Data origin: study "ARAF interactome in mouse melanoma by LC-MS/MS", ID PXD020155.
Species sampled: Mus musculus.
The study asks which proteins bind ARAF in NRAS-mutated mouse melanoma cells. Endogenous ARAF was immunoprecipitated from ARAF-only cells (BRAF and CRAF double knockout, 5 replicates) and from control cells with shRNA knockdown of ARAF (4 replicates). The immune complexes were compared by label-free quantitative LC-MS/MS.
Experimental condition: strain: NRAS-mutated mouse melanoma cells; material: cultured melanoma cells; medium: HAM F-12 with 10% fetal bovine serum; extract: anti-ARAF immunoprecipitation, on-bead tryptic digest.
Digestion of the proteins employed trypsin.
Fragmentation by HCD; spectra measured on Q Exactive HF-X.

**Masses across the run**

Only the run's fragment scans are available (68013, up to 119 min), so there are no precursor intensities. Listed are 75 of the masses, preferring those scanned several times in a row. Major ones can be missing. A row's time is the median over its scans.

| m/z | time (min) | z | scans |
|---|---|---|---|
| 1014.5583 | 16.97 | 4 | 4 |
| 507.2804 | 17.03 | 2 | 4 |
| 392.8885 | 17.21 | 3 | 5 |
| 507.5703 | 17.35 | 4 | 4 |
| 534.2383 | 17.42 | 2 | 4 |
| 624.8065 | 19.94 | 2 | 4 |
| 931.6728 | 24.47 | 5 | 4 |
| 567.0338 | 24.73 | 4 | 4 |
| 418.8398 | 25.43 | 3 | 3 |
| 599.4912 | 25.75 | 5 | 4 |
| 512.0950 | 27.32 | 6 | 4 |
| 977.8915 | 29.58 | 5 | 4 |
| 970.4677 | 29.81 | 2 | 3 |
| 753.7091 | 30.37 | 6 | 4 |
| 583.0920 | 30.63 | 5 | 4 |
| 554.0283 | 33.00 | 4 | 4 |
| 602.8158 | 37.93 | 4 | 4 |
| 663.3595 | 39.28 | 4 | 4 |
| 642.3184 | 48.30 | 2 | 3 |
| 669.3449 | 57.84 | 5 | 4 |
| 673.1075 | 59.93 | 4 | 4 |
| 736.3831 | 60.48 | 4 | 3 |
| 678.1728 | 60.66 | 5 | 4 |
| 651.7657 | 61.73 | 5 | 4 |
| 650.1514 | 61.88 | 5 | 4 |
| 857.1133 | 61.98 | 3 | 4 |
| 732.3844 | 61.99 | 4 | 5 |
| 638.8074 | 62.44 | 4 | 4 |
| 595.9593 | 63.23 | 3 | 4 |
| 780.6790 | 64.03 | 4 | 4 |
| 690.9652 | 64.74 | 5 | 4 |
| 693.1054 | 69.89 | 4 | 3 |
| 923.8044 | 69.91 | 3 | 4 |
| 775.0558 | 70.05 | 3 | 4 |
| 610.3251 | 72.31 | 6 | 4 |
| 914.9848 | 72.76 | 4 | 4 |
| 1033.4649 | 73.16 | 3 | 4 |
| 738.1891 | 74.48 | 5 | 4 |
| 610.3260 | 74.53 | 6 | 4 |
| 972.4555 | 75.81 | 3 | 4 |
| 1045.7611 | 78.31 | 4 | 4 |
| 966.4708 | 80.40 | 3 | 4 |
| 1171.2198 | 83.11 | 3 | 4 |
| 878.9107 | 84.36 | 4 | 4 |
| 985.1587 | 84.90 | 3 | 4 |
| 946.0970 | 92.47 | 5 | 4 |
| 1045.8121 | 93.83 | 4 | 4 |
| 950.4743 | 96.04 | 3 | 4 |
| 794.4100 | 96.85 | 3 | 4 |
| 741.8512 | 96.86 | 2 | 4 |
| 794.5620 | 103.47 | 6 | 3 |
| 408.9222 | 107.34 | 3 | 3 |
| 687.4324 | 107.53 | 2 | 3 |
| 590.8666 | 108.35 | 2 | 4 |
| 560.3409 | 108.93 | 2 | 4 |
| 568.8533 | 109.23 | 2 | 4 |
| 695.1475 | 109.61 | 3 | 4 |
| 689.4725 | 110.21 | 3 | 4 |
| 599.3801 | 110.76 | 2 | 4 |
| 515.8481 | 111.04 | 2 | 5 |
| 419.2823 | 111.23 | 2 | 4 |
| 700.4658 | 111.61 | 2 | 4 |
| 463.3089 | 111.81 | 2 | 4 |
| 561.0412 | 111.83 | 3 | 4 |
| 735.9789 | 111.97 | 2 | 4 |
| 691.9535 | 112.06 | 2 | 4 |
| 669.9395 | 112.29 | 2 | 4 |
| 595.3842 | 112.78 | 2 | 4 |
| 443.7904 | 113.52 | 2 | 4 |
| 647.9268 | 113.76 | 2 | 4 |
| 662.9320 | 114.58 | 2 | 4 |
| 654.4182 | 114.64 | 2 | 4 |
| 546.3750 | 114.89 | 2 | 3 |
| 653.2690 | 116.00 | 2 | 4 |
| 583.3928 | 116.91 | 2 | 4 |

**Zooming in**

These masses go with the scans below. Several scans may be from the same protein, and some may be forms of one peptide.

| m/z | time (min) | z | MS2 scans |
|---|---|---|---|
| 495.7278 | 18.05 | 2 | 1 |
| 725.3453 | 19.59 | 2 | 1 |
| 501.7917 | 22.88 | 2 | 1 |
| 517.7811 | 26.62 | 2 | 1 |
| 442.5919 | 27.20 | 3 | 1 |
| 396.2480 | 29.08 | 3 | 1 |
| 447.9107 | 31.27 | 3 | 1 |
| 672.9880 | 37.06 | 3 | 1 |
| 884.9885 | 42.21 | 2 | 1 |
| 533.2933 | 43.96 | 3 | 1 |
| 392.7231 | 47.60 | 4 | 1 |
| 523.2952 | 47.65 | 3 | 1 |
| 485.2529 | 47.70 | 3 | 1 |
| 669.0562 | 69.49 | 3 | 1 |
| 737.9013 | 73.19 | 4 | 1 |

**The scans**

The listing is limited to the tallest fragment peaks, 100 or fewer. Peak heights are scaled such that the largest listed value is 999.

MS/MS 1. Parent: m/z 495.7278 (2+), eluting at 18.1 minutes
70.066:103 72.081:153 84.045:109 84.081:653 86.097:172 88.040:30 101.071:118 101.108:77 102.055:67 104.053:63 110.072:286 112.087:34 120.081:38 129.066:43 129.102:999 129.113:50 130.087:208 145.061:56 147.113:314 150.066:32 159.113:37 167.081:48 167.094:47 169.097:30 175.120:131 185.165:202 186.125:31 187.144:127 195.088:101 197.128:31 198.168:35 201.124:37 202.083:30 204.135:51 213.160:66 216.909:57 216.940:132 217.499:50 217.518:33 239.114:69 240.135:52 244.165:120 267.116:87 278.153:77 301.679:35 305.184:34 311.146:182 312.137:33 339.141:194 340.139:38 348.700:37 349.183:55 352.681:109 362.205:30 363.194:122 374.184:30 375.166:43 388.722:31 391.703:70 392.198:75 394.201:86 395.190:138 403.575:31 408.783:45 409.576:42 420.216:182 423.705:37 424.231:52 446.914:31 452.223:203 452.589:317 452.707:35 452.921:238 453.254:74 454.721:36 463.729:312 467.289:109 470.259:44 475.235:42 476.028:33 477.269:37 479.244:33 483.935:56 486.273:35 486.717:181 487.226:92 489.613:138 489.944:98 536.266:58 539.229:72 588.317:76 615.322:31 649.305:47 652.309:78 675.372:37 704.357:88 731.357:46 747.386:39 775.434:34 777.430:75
Matched peaks:
147.113	y1
278.153	y2
392.198	y3
539.229	y4
652.309	y5
395.190	y6^2
423.705	y7^2
145.061	b2
202.083	b3
339.141	b4
452.223	b5
129.102	y1-18
130.087	y1-17
374.184	y3-18
375.166	y3-17
475.235	y4-64
588.317	y5-64
363.194	y6-64^2
391.703	y7-64^2
649.305	b7-64
311.146	a4
424.231	a5
463.729	parent-64^2
486.717	parent-18^2
84.081	immonium K-17
86.097	immonium L/I
101.108	immonium K
104.053	immonium M
110.072	immonium H
Proposed sequence: SGGHLM[+15.9949]NMK
Chance of being right: 99%
Source protein: Mediator of RNA polymerase II transcription subunit 1 (Med1, Q925J9)

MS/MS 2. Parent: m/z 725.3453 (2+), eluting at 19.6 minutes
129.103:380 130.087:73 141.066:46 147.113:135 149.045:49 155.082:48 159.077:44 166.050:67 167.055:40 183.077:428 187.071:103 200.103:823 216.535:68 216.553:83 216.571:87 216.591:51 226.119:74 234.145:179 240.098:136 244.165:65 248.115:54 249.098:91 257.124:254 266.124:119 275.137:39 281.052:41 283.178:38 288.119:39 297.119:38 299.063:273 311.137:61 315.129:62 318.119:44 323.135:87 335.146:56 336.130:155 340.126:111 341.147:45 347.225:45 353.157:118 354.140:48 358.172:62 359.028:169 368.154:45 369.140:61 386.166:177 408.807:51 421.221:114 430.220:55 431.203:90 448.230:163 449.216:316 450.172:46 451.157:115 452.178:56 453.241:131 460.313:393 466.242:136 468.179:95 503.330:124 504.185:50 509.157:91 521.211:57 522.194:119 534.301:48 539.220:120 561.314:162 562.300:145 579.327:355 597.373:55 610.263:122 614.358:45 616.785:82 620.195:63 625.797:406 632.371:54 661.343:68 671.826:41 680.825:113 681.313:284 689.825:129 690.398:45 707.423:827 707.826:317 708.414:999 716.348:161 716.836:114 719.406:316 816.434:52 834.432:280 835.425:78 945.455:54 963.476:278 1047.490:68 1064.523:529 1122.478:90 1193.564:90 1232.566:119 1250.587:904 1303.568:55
Matched peaks:
147.113	y1
234.145	y2
347.225	y3
503.330	y4
632.371	y5
719.406	y6
834.432	y7
963.476	y8
1064.523	y9
1193.564	y10
1250.587	y11
625.797	y11^2
689.825	y12^2
200.103	b2
257.124	b3
386.166	b4
1303.568	b12
129.103	y1-18
130.087	y1-17
614.358	y5-18
945.455	y8-18
1047.490	y9-17
1232.566	y11-18
616.785	y11-18^2
680.825	y12-18^2
681.313	y12-17^2
183.077	b2-17
240.098	b3-17
368.154	b4-18
369.140	b4-17
358.172	a4
716.836	parent-17^2
159.077	int GE-28
187.071	int GE
288.119	int GET
297.119	int QGE-18
315.129	int QGE
Proposed sequence: AQGETEDSERLSK
Chance of being right: 99%
Source protein: Mediator of RNA polymerase II transcription subunit 1 (Med1, Q925J9)

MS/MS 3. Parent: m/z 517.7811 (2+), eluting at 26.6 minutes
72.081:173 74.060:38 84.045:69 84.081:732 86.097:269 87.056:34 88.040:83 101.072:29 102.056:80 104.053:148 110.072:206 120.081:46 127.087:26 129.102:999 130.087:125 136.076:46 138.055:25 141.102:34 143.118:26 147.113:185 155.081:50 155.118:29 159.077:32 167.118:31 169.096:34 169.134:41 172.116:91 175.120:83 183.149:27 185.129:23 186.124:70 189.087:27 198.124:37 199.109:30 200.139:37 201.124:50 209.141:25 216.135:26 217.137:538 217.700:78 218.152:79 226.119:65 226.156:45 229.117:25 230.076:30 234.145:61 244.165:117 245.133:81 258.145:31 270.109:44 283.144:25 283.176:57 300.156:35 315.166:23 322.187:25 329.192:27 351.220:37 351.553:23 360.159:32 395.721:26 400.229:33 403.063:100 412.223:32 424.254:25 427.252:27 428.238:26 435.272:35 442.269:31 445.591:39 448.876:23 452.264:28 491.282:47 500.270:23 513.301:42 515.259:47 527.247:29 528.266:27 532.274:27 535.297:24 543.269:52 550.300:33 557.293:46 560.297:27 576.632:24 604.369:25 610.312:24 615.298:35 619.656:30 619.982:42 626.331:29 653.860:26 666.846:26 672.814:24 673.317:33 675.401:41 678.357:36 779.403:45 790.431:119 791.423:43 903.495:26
Matched peaks:
147.113	y1
234.145	y2
491.282	y4
604.369	y5
675.401	y6
790.431	y7
395.721	y7^2
452.264	y8^2
245.133	b2
360.159	b3
129.102	y1-18
130.087	y1-17
216.135	y2-18
217.137	a2
300.156	int IDA
442.269	int AIKE
84.045	immonium E-18
84.081	immonium K-17
86.097	immonium L/I
88.040	immonium D
102.056	immonium E
104.053	immonium M
Proposed sequence: MIDAIKESK
Chance of being right: 99%
Source protein: FACT complex subunit SPT16 (Supt16h, Q920B9)

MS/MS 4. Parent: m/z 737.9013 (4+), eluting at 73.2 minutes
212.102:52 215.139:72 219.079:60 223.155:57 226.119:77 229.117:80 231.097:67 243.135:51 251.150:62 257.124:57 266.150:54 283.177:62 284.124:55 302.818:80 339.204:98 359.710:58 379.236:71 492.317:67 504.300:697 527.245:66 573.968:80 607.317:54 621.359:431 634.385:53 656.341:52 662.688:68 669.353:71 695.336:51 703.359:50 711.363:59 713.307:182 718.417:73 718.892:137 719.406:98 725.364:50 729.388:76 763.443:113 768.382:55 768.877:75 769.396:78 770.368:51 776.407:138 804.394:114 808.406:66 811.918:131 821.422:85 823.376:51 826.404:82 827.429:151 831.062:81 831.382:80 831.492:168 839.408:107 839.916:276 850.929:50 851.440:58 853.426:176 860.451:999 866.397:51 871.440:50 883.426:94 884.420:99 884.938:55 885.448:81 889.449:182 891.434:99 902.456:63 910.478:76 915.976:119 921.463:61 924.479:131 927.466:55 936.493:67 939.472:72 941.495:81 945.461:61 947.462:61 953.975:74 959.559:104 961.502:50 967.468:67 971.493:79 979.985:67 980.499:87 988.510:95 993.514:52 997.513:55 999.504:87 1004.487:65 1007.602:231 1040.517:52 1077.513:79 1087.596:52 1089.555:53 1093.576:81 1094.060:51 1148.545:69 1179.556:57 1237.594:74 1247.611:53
Matched peaks:
1007.602	y8
504.300	y8^2
669.353	y11^2
718.892	y12^2
776.407	y13^2
811.918	y14^2
860.451	y15^2
573.968	y15^3
924.479	y16^2
988.510	y17^2
1093.576	y19^2
729.388	y19^3
634.385	b7
851.440	y15-18^2
915.976	y16-17^2
979.985	y17-17^2
1089.555	b21-17^2
266.150	int APP
284.124	int PAD
339.204	int PLQ
379.236	int PPAL
492.317	int PPALL
621.359	int PPALLE
Proposed sequence: AAPPALLEPLQQPADVSQDPRHMVLVR
Chance of being right: 90%
Source protein: Mediator of RNA polymerase II transcription subunit 25 (Med25, Q8VCB2)

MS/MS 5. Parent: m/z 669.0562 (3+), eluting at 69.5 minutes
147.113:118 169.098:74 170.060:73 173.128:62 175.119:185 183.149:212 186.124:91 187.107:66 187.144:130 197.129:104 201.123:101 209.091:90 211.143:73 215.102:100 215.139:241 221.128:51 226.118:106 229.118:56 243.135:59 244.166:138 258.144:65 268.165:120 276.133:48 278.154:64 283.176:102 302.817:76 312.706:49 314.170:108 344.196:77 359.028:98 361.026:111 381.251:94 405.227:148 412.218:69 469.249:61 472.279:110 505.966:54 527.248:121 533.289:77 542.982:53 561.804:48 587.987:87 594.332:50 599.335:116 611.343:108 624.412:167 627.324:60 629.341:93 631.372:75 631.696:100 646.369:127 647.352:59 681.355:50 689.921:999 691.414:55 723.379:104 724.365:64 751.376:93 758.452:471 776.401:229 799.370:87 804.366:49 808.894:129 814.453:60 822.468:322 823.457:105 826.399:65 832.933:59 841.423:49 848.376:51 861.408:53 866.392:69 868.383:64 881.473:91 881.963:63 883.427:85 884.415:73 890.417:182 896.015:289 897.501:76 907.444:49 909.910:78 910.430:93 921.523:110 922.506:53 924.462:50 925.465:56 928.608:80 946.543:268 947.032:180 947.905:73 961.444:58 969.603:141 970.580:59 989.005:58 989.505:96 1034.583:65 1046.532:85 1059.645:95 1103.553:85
Matched peaks:
175.119	y1
533.289	y4
646.369	y5
969.603	y8
689.921	y12^2
758.452	y13^2
822.468	y14^2
896.015	y15^2
946.543	y16^2
215.139	b2
627.324	b5
314.170	b5^2
724.365	b6
469.249	b8^2
629.341	y5-17
197.129	b2-18
344.196	b3-18
187.144	a2
Proposed sequence: ITFQHPGRVPLILNMIR
Chance of being right: 99%
Source protein: Mediator of RNA polymerase II transcription subunit 1 (Med1, Q925J9)

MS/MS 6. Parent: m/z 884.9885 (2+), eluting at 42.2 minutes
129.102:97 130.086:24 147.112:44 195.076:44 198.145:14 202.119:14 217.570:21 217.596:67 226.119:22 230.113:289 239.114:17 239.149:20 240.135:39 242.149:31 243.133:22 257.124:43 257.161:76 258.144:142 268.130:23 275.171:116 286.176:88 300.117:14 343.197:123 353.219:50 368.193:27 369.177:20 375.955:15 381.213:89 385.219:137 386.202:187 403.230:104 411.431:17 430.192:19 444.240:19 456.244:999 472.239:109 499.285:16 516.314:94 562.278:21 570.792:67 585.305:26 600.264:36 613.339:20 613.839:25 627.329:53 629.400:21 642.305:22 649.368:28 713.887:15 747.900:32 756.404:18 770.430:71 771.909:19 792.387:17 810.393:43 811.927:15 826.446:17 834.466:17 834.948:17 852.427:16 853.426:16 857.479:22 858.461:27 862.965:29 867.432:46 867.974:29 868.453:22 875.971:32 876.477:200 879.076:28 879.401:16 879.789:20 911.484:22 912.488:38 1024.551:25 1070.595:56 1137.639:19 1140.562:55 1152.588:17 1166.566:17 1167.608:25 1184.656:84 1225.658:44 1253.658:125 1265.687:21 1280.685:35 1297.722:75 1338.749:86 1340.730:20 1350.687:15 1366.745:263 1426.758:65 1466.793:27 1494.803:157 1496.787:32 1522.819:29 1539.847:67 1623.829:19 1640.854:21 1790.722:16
Matched peaks:
147.112	y1
275.171	y2
403.230	y3
516.314	y4
629.400	y5
857.479	y7
1070.595	y9
1184.656	y10
1297.722	y11
649.368	y11^2
1426.758	y12
713.887	y12^2
1539.847	y13
770.430	y13^2
834.466	y14^2
230.113	b2
343.197	b3
472.239	b4
912.488	b8
1140.562	b10
570.792	b10^2
1253.658	b11
627.329	b11^2
1366.745	b12
1494.803	b13
747.900	b13^2
811.927	b14^2
129.102	y1-18
130.086	y1-17
257.161	y2-18
258.144	y2-17
385.219	y3-18
386.202	y3-17
499.285	y4-17
1167.608	y10-17
1280.685	y11-17
1522.819	y13-17
562.278	b10-17^2
202.119	a2
1225.658	a11
1338.749	a12
875.971	parent-18^2
876.477	parent-17^2
242.149	int QL
243.133	int LE
257.124	int QQ
Proposed sequence: TQLEINGRNNLIQQK
Chance of being right: 99%
Source protein: Muscleblind-like protein 1 (Mbnl1, Q9JKP5) (or a close relative)

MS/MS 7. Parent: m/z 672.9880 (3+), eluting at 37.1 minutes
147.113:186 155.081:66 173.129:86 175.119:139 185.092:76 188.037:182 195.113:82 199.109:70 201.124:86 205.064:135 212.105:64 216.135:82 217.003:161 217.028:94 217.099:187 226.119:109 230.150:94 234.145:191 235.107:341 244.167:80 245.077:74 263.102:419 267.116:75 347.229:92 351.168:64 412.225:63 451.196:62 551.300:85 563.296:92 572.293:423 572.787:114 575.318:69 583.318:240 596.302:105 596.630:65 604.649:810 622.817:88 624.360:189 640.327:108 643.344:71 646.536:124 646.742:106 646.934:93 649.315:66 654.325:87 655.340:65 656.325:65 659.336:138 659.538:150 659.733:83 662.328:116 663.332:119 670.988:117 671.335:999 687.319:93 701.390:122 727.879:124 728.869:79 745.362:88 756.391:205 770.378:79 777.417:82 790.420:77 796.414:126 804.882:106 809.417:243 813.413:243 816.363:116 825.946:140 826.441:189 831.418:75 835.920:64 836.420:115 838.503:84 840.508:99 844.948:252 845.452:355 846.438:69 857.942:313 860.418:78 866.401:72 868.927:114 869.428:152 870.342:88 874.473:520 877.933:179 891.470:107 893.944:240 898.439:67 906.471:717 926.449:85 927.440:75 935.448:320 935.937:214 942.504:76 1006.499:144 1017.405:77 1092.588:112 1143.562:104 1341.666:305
Matched peaks:
147.113	y1
234.145	y2
347.229	y3
790.420	y7
891.470	y8
1006.499	y9
1143.562	y10
572.293	y10^2
622.817	y11^2
1341.666	y12
671.335	y12^2
727.879	y13^2
756.391	y14^2
813.413	y15^2
877.933	y16^2
935.448	y17^2
263.102	b2
935.937	b17^2
216.135	y2-18
662.328	y12-18^2
868.927	y16-18^2
869.428	y16-17^2
926.449	y17-18^2
235.107	a2
451.196	int PTHD
Proposed sequence: FDENGLPTHDTEGKELSK
Chance of being right: 99%
Source protein: Cysteine--tRNA ligase, cytoplasmic (Cars1, Q9ER72)

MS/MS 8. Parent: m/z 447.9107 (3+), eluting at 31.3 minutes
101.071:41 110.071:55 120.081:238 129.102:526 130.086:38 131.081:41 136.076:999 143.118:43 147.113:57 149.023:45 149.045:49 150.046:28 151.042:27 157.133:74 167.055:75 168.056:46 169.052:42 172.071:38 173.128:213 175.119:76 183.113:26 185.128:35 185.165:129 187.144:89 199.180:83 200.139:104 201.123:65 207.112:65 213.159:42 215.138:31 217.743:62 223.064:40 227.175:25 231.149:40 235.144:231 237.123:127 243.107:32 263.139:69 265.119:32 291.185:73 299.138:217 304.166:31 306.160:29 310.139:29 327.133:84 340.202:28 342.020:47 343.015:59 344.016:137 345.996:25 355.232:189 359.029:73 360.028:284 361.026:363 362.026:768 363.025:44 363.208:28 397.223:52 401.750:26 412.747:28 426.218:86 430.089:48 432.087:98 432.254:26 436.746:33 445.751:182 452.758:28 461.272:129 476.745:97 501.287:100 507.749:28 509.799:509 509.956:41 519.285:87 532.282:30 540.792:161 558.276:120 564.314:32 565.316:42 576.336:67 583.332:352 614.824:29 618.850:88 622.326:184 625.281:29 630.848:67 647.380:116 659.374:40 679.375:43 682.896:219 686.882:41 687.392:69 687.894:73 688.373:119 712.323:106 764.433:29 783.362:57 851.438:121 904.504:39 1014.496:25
Matched peaks:
175.119	y1
304.166	y2
432.254	y3
688.373	y6
851.438	y7
426.218	y7^2
1014.496	y8
507.749	y8^2
558.276	y9^2
614.824	y10^2
227.175	b2
199.180	a2
101.071	immonium Q
136.076	immonium Y
Proposed sequence: ILTYYGAQKER
Chance of being right: 99%
Source protein: Snf2-related CREBBP activator protein (Srcap, A0A087WQ44)

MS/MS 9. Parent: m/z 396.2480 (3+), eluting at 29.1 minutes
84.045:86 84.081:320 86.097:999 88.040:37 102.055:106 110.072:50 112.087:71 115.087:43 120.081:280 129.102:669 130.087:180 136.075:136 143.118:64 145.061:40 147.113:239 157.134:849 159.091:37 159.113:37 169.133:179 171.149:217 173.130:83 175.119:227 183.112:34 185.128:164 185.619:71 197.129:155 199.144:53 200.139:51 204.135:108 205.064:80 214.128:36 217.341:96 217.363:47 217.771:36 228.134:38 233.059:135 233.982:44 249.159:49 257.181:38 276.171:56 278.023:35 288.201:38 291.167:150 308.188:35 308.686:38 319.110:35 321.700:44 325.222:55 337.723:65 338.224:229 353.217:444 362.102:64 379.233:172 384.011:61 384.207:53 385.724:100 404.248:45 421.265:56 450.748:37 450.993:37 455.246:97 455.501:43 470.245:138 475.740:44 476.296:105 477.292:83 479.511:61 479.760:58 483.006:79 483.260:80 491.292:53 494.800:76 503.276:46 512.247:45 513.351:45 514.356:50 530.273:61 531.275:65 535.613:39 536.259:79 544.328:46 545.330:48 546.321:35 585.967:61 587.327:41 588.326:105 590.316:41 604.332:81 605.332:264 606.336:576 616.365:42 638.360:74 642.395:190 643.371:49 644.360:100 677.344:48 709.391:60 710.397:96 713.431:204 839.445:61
Matched peaks:
147.113	y1
713.431	y6
421.265	y7^2
494.800	y8^2
544.328	y9^2
199.144	b2
642.395	b6
321.700	b6^2
129.102	y1-18
130.087	y1-17
171.149	a2
84.045	immonium E-18
84.081	immonium K-17
86.097	immonium L/I
102.055	immonium E
112.087	immonium R-17
120.081	immonium F
Proposed sequence: VVFKAPIREK
Chance of being right: 99%
Source protein: Coronin-2B (Coro2b, Q8BH44)

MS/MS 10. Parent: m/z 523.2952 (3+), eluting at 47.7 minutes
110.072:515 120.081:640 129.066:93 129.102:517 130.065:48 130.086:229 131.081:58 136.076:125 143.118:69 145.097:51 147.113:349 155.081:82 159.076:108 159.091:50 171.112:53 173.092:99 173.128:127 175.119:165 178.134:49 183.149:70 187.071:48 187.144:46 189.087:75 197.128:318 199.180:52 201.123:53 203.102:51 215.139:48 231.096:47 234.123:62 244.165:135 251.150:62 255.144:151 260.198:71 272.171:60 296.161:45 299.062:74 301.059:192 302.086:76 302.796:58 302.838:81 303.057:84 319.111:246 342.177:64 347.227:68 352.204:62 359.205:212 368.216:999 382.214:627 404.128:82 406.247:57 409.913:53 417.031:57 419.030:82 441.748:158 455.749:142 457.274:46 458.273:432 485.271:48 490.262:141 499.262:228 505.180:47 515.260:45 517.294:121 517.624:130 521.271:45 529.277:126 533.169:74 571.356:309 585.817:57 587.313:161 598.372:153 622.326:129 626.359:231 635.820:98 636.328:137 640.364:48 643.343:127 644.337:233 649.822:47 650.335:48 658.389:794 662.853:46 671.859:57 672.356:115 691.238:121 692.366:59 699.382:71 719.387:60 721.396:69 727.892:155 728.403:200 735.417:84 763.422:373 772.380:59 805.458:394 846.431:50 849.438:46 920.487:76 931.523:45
Matched peaks:
175.119	y1
272.171	y2
359.205	y3
458.273	y4
571.356	y5
658.389	y6
805.458	y7
699.382	y12^2
727.892	y13^2
171.112	b2
626.359	b6
763.422	b7
382.214	b7^2
455.749	b8^2
499.262	b9^2
255.144	y2-17
342.177	y3-17
719.387	y13-17^2
490.262	b9-18^2
143.118	a2
517.294	parent-18^3
517.624	parent-17^3
159.076	int GE-28
173.128	int SI-28
187.071	int GE
201.123	int SI
251.150	int IH
110.072	immonium H
120.081	immonium F
Proposed sequence: IGERGIHFSIVSPR
Chance of being right: 99%
Source protein: Mediator of RNA polymerase II transcription subunit 25 (Med25, Q8VCB2)

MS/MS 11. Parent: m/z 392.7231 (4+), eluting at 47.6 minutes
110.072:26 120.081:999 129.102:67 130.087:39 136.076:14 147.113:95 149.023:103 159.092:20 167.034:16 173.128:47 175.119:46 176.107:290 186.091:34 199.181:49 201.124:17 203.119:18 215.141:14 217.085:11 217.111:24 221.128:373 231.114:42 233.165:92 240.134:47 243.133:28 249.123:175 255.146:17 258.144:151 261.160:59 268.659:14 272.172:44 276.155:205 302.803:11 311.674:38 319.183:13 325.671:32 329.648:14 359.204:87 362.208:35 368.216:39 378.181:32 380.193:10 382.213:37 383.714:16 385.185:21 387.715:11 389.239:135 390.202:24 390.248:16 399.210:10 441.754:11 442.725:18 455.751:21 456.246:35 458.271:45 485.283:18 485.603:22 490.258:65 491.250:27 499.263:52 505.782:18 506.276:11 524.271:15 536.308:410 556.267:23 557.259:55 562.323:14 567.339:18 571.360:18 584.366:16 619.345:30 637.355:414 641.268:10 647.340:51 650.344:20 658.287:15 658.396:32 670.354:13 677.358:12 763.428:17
The same neutral mass as scan 10, at another charge and at about the same time. The peaks in common include that scan's b8^2, b9^2, y1, y2, y3, y4, y5 and y6.
Matched peaks:
175.119	y1
272.172	y2
359.204	y3
458.271	y4
571.360	y5
658.396	y6
485.603	y13^3
763.428	b7
382.213	b7^2
255.146	b7^3
455.751	b8^2
499.263	b9^2
221.128	y4-17^2
490.258	b9-18^2
110.072	immonium H
120.081	immonium F
Proposed sequence: IGERGIHFSIVSPR
Chance of being right: 99%
Source protein: Mediator of RNA polymerase II transcription subunit 25 (Med25, Q8VCB2)

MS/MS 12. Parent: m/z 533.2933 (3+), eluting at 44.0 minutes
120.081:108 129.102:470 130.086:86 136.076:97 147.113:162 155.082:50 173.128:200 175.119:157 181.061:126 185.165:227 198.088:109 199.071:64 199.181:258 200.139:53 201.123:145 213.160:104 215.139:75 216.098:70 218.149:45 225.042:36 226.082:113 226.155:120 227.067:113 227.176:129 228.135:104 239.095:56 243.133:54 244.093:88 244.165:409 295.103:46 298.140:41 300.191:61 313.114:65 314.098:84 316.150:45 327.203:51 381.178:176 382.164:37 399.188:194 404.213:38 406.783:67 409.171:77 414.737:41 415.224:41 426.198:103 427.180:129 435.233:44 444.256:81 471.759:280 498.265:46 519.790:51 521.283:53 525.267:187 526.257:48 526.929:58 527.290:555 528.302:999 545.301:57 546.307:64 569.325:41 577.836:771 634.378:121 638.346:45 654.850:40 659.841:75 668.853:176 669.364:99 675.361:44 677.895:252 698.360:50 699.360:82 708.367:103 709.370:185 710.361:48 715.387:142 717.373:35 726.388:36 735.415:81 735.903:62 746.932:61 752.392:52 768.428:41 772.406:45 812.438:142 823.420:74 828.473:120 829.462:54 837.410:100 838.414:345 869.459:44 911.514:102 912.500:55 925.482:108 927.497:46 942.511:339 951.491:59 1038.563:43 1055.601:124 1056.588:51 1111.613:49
Matched peaks:
147.113	y1
244.165	y2
715.387	y6
828.473	y7
414.737	y7^2
942.511	y8
471.759	y8^2
1055.601	y9
528.302	y9^2
577.836	y10^2
634.378	y11^2
677.895	y12^2
735.415	y13^2
244.093	b2
726.388	b13^2
129.102	y1-18
130.086	y1-17
226.155	y2-18
698.360	y6-17
925.482	y8-17
1038.563	y9-17
519.790	y9-17^2
569.325	y10-17^2
226.082	b2-18
227.067	b2-17
313.114	b3-18
314.098	b3-17
426.198	b4-18
427.180	b4-17
525.267	b5-18
526.257	b5-17
638.346	b6-18
752.392	b7-18
668.853	b12-18^2
717.373	b13-18^2
216.098	a2
527.290	parent-18^3
173.128	int SL-28
185.165	int LV-28
200.139	int IN-28
201.123	int SL
213.160	int LV
228.135	int IN
298.140	int DSL-18
300.191	int SLV
316.150	int DSL
327.203	int VIN
Proposed sequence: QDSLVINLNRSNPK
Chance of being right: 99%
Source protein: FACT complex subunit SPT16 (Supt16h, Q920B9)
Likely also present: LLEYTPTAR [z=2] - y1 175.119, b2 227.176, y4 444.256, y5 545.301, y6 708.367, y7 837.410

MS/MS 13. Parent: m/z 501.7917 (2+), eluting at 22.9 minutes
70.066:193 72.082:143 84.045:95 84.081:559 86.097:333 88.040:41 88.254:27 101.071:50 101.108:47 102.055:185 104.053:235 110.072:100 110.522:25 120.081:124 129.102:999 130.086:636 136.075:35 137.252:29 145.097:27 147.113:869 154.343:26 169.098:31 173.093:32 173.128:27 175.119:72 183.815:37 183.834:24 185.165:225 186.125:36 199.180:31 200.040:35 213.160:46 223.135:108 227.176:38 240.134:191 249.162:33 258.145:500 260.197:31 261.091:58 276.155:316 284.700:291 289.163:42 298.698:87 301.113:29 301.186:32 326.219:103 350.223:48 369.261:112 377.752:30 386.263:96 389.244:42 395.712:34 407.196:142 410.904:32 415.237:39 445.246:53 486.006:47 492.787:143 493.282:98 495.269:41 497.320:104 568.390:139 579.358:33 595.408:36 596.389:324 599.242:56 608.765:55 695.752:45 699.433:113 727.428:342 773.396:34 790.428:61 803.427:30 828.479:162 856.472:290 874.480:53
Matched peaks:
147.113	y1
276.155	y2
407.196	y3
790.428	y6
395.712	y6^2
445.246	y7^2
213.160	b2
369.261	b3
497.320	b4
249.162	b4^2
596.389	b5
298.698	b5^2
727.428	b6
856.472	b7
129.102	y1-18
130.086	y1-17
258.145	y2-18
773.396	y6-17
579.358	b5-17
185.165	a2
568.390	a5
699.433	a6
828.479	a7
492.787	parent-18^2
493.282	parent-17^2
261.091	int ME
72.082	immonium V
84.045	immonium E-18
84.081	immonium K-17
86.097	immonium L/I
101.071	immonium Q
101.108	immonium K
102.055	immonium E
104.053	immonium M
Proposed sequence: LVRQVMEK
Chance of being right: 99%
Source protein: Mediator of RNA polymerase II transcription subunit 1 (Med1, Q925J9)

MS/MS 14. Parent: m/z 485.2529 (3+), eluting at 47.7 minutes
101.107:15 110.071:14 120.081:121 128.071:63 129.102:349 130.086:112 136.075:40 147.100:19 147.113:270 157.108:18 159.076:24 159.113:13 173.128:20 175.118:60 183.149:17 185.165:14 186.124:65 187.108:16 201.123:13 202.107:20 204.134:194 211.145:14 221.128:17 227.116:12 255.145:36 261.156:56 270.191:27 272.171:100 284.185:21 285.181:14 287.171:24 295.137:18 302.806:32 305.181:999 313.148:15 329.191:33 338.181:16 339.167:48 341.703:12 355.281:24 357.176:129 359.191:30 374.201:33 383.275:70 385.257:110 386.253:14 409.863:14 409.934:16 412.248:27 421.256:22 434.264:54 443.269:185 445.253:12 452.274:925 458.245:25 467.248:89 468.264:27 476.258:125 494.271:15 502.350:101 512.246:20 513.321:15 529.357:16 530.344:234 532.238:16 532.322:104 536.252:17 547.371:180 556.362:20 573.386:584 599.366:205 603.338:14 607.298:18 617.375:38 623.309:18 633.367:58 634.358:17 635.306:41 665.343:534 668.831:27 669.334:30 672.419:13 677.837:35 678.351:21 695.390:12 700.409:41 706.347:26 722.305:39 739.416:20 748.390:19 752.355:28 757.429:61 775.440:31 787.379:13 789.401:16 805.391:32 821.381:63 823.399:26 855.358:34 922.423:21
Matched peaks:
175.118	y1
272.171	y2
385.257	y3
532.322	y4
633.367	y5
748.390	y6
677.837	y11^2
187.108	b2
635.306	b5
706.347	b6
821.381	b7
922.423	b8
157.108	y1-18
255.145	y2-17
668.831	y11-18^2
669.334	y11-17^2
159.113	a2
678.351	a6
120.081	immonium F
136.075	immonium Y
Proposed sequence: VSRYEADTFLPR
Chance of being right: 90%
Source protein: Snf2-related CREBBP activator protein (Srcap, A0A087WQ44)

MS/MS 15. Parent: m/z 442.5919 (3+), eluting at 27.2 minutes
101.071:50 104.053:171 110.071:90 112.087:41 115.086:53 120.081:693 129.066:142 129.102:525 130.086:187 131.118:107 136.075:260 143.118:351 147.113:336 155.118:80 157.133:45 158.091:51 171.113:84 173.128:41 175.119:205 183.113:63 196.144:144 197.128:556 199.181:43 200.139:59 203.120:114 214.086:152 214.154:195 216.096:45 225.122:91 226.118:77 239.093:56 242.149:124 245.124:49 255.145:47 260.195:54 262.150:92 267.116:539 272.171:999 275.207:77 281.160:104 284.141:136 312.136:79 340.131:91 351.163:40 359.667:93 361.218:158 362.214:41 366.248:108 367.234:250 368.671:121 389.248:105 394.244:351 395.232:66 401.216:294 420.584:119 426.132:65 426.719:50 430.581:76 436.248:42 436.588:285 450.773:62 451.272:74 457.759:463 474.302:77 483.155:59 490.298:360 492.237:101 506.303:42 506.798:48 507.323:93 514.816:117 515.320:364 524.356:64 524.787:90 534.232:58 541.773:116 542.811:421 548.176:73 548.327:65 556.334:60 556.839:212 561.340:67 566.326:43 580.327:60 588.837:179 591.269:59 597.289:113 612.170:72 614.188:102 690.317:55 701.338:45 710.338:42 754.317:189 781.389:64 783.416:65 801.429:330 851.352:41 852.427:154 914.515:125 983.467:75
Matched peaks:
147.113	y1
801.429	y6
401.216	y6^2
914.515	y7
457.759	y7^2
542.811	y9^2
242.149	b2
129.102	y1-18
130.086	y1-17
783.416	y6-18
225.122	b2-17
281.160	b3-18
394.244	b4-18
395.232	b4-17
507.323	b5-18
214.154	a2
436.588	parent-18^3
101.071	immonium Q
112.087	immonium R-17
136.075	immonium Y
Proposed sequence: LQGILAYYTRK
Chance of being right: 45%
Source protein: Predicted gene 17175 (Gm17175, E9Q528), if the peptide is right

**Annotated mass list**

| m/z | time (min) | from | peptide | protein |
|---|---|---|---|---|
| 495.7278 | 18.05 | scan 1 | SGGHLM[+15.9949]NMK | Med1 |
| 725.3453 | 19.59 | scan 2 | AQGETEDSERLSK | Med1 |
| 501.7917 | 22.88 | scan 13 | LVRQVMEK | Med1 |
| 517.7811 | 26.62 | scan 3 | MIDAIKESK | Supt16h |
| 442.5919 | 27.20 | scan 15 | LQGILAYYTRK (only a guess) | Predicted gene 17175 (E9Q528), if the peptide is right |
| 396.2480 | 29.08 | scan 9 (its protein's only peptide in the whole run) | VVFKAPIREK | Coro2b (rests on one peptide) |
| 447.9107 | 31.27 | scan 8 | ILTYYGAQKER | Srcap |
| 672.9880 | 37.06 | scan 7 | FDENGLPTHDTEGKELSK | Cars1 |
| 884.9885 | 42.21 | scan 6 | TQLEINGRNNLIQQK | Mbnl1 (or a close relative) |
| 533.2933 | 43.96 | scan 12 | QDSLVINLNRSNPK | Supt16h |
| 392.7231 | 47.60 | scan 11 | IGERGIHFSIVSPR | Med25 |
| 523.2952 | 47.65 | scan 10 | IGERGIHFSIVSPR | Med25 |
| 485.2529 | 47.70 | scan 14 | VSRYEADTFLPR | Srcap |
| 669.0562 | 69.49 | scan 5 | ITFQHPGRVPLILNMIR | Med1 |
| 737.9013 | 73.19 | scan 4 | AAPPALLEPLQQPADVSQDPRHMVLVR | Med25 |

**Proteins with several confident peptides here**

- Scans 1, 2, 5 and 13: 4 peptides of Mediator of RNA polymerase II transcription subunit 1 (Med1, Q925J9). These scans cover residues 3-15, 39-46, 215-223 and 396-412 of its 1575 residues.
- Scans 3 and 12: 2 peptides of FACT complex subunit SPT16 (Supt16h, Q920B9). These scans cover residues 121-129 and 648-661 of its 1047 residues.
- Scans 4, 10 and 11: 2 peptides of Mediator of RNA polymerase II transcription subunit 25 (Med25, Q8VCB2). These scans cover residues 173-186 and 198-224 of its 745 residues.
- Scans 8 and 14: 2 peptides of Snf2-related CREBBP activator protein (Srcap, A0A087WQ44). These scans cover residues 707-717 and 967-978 of its 3271 residues.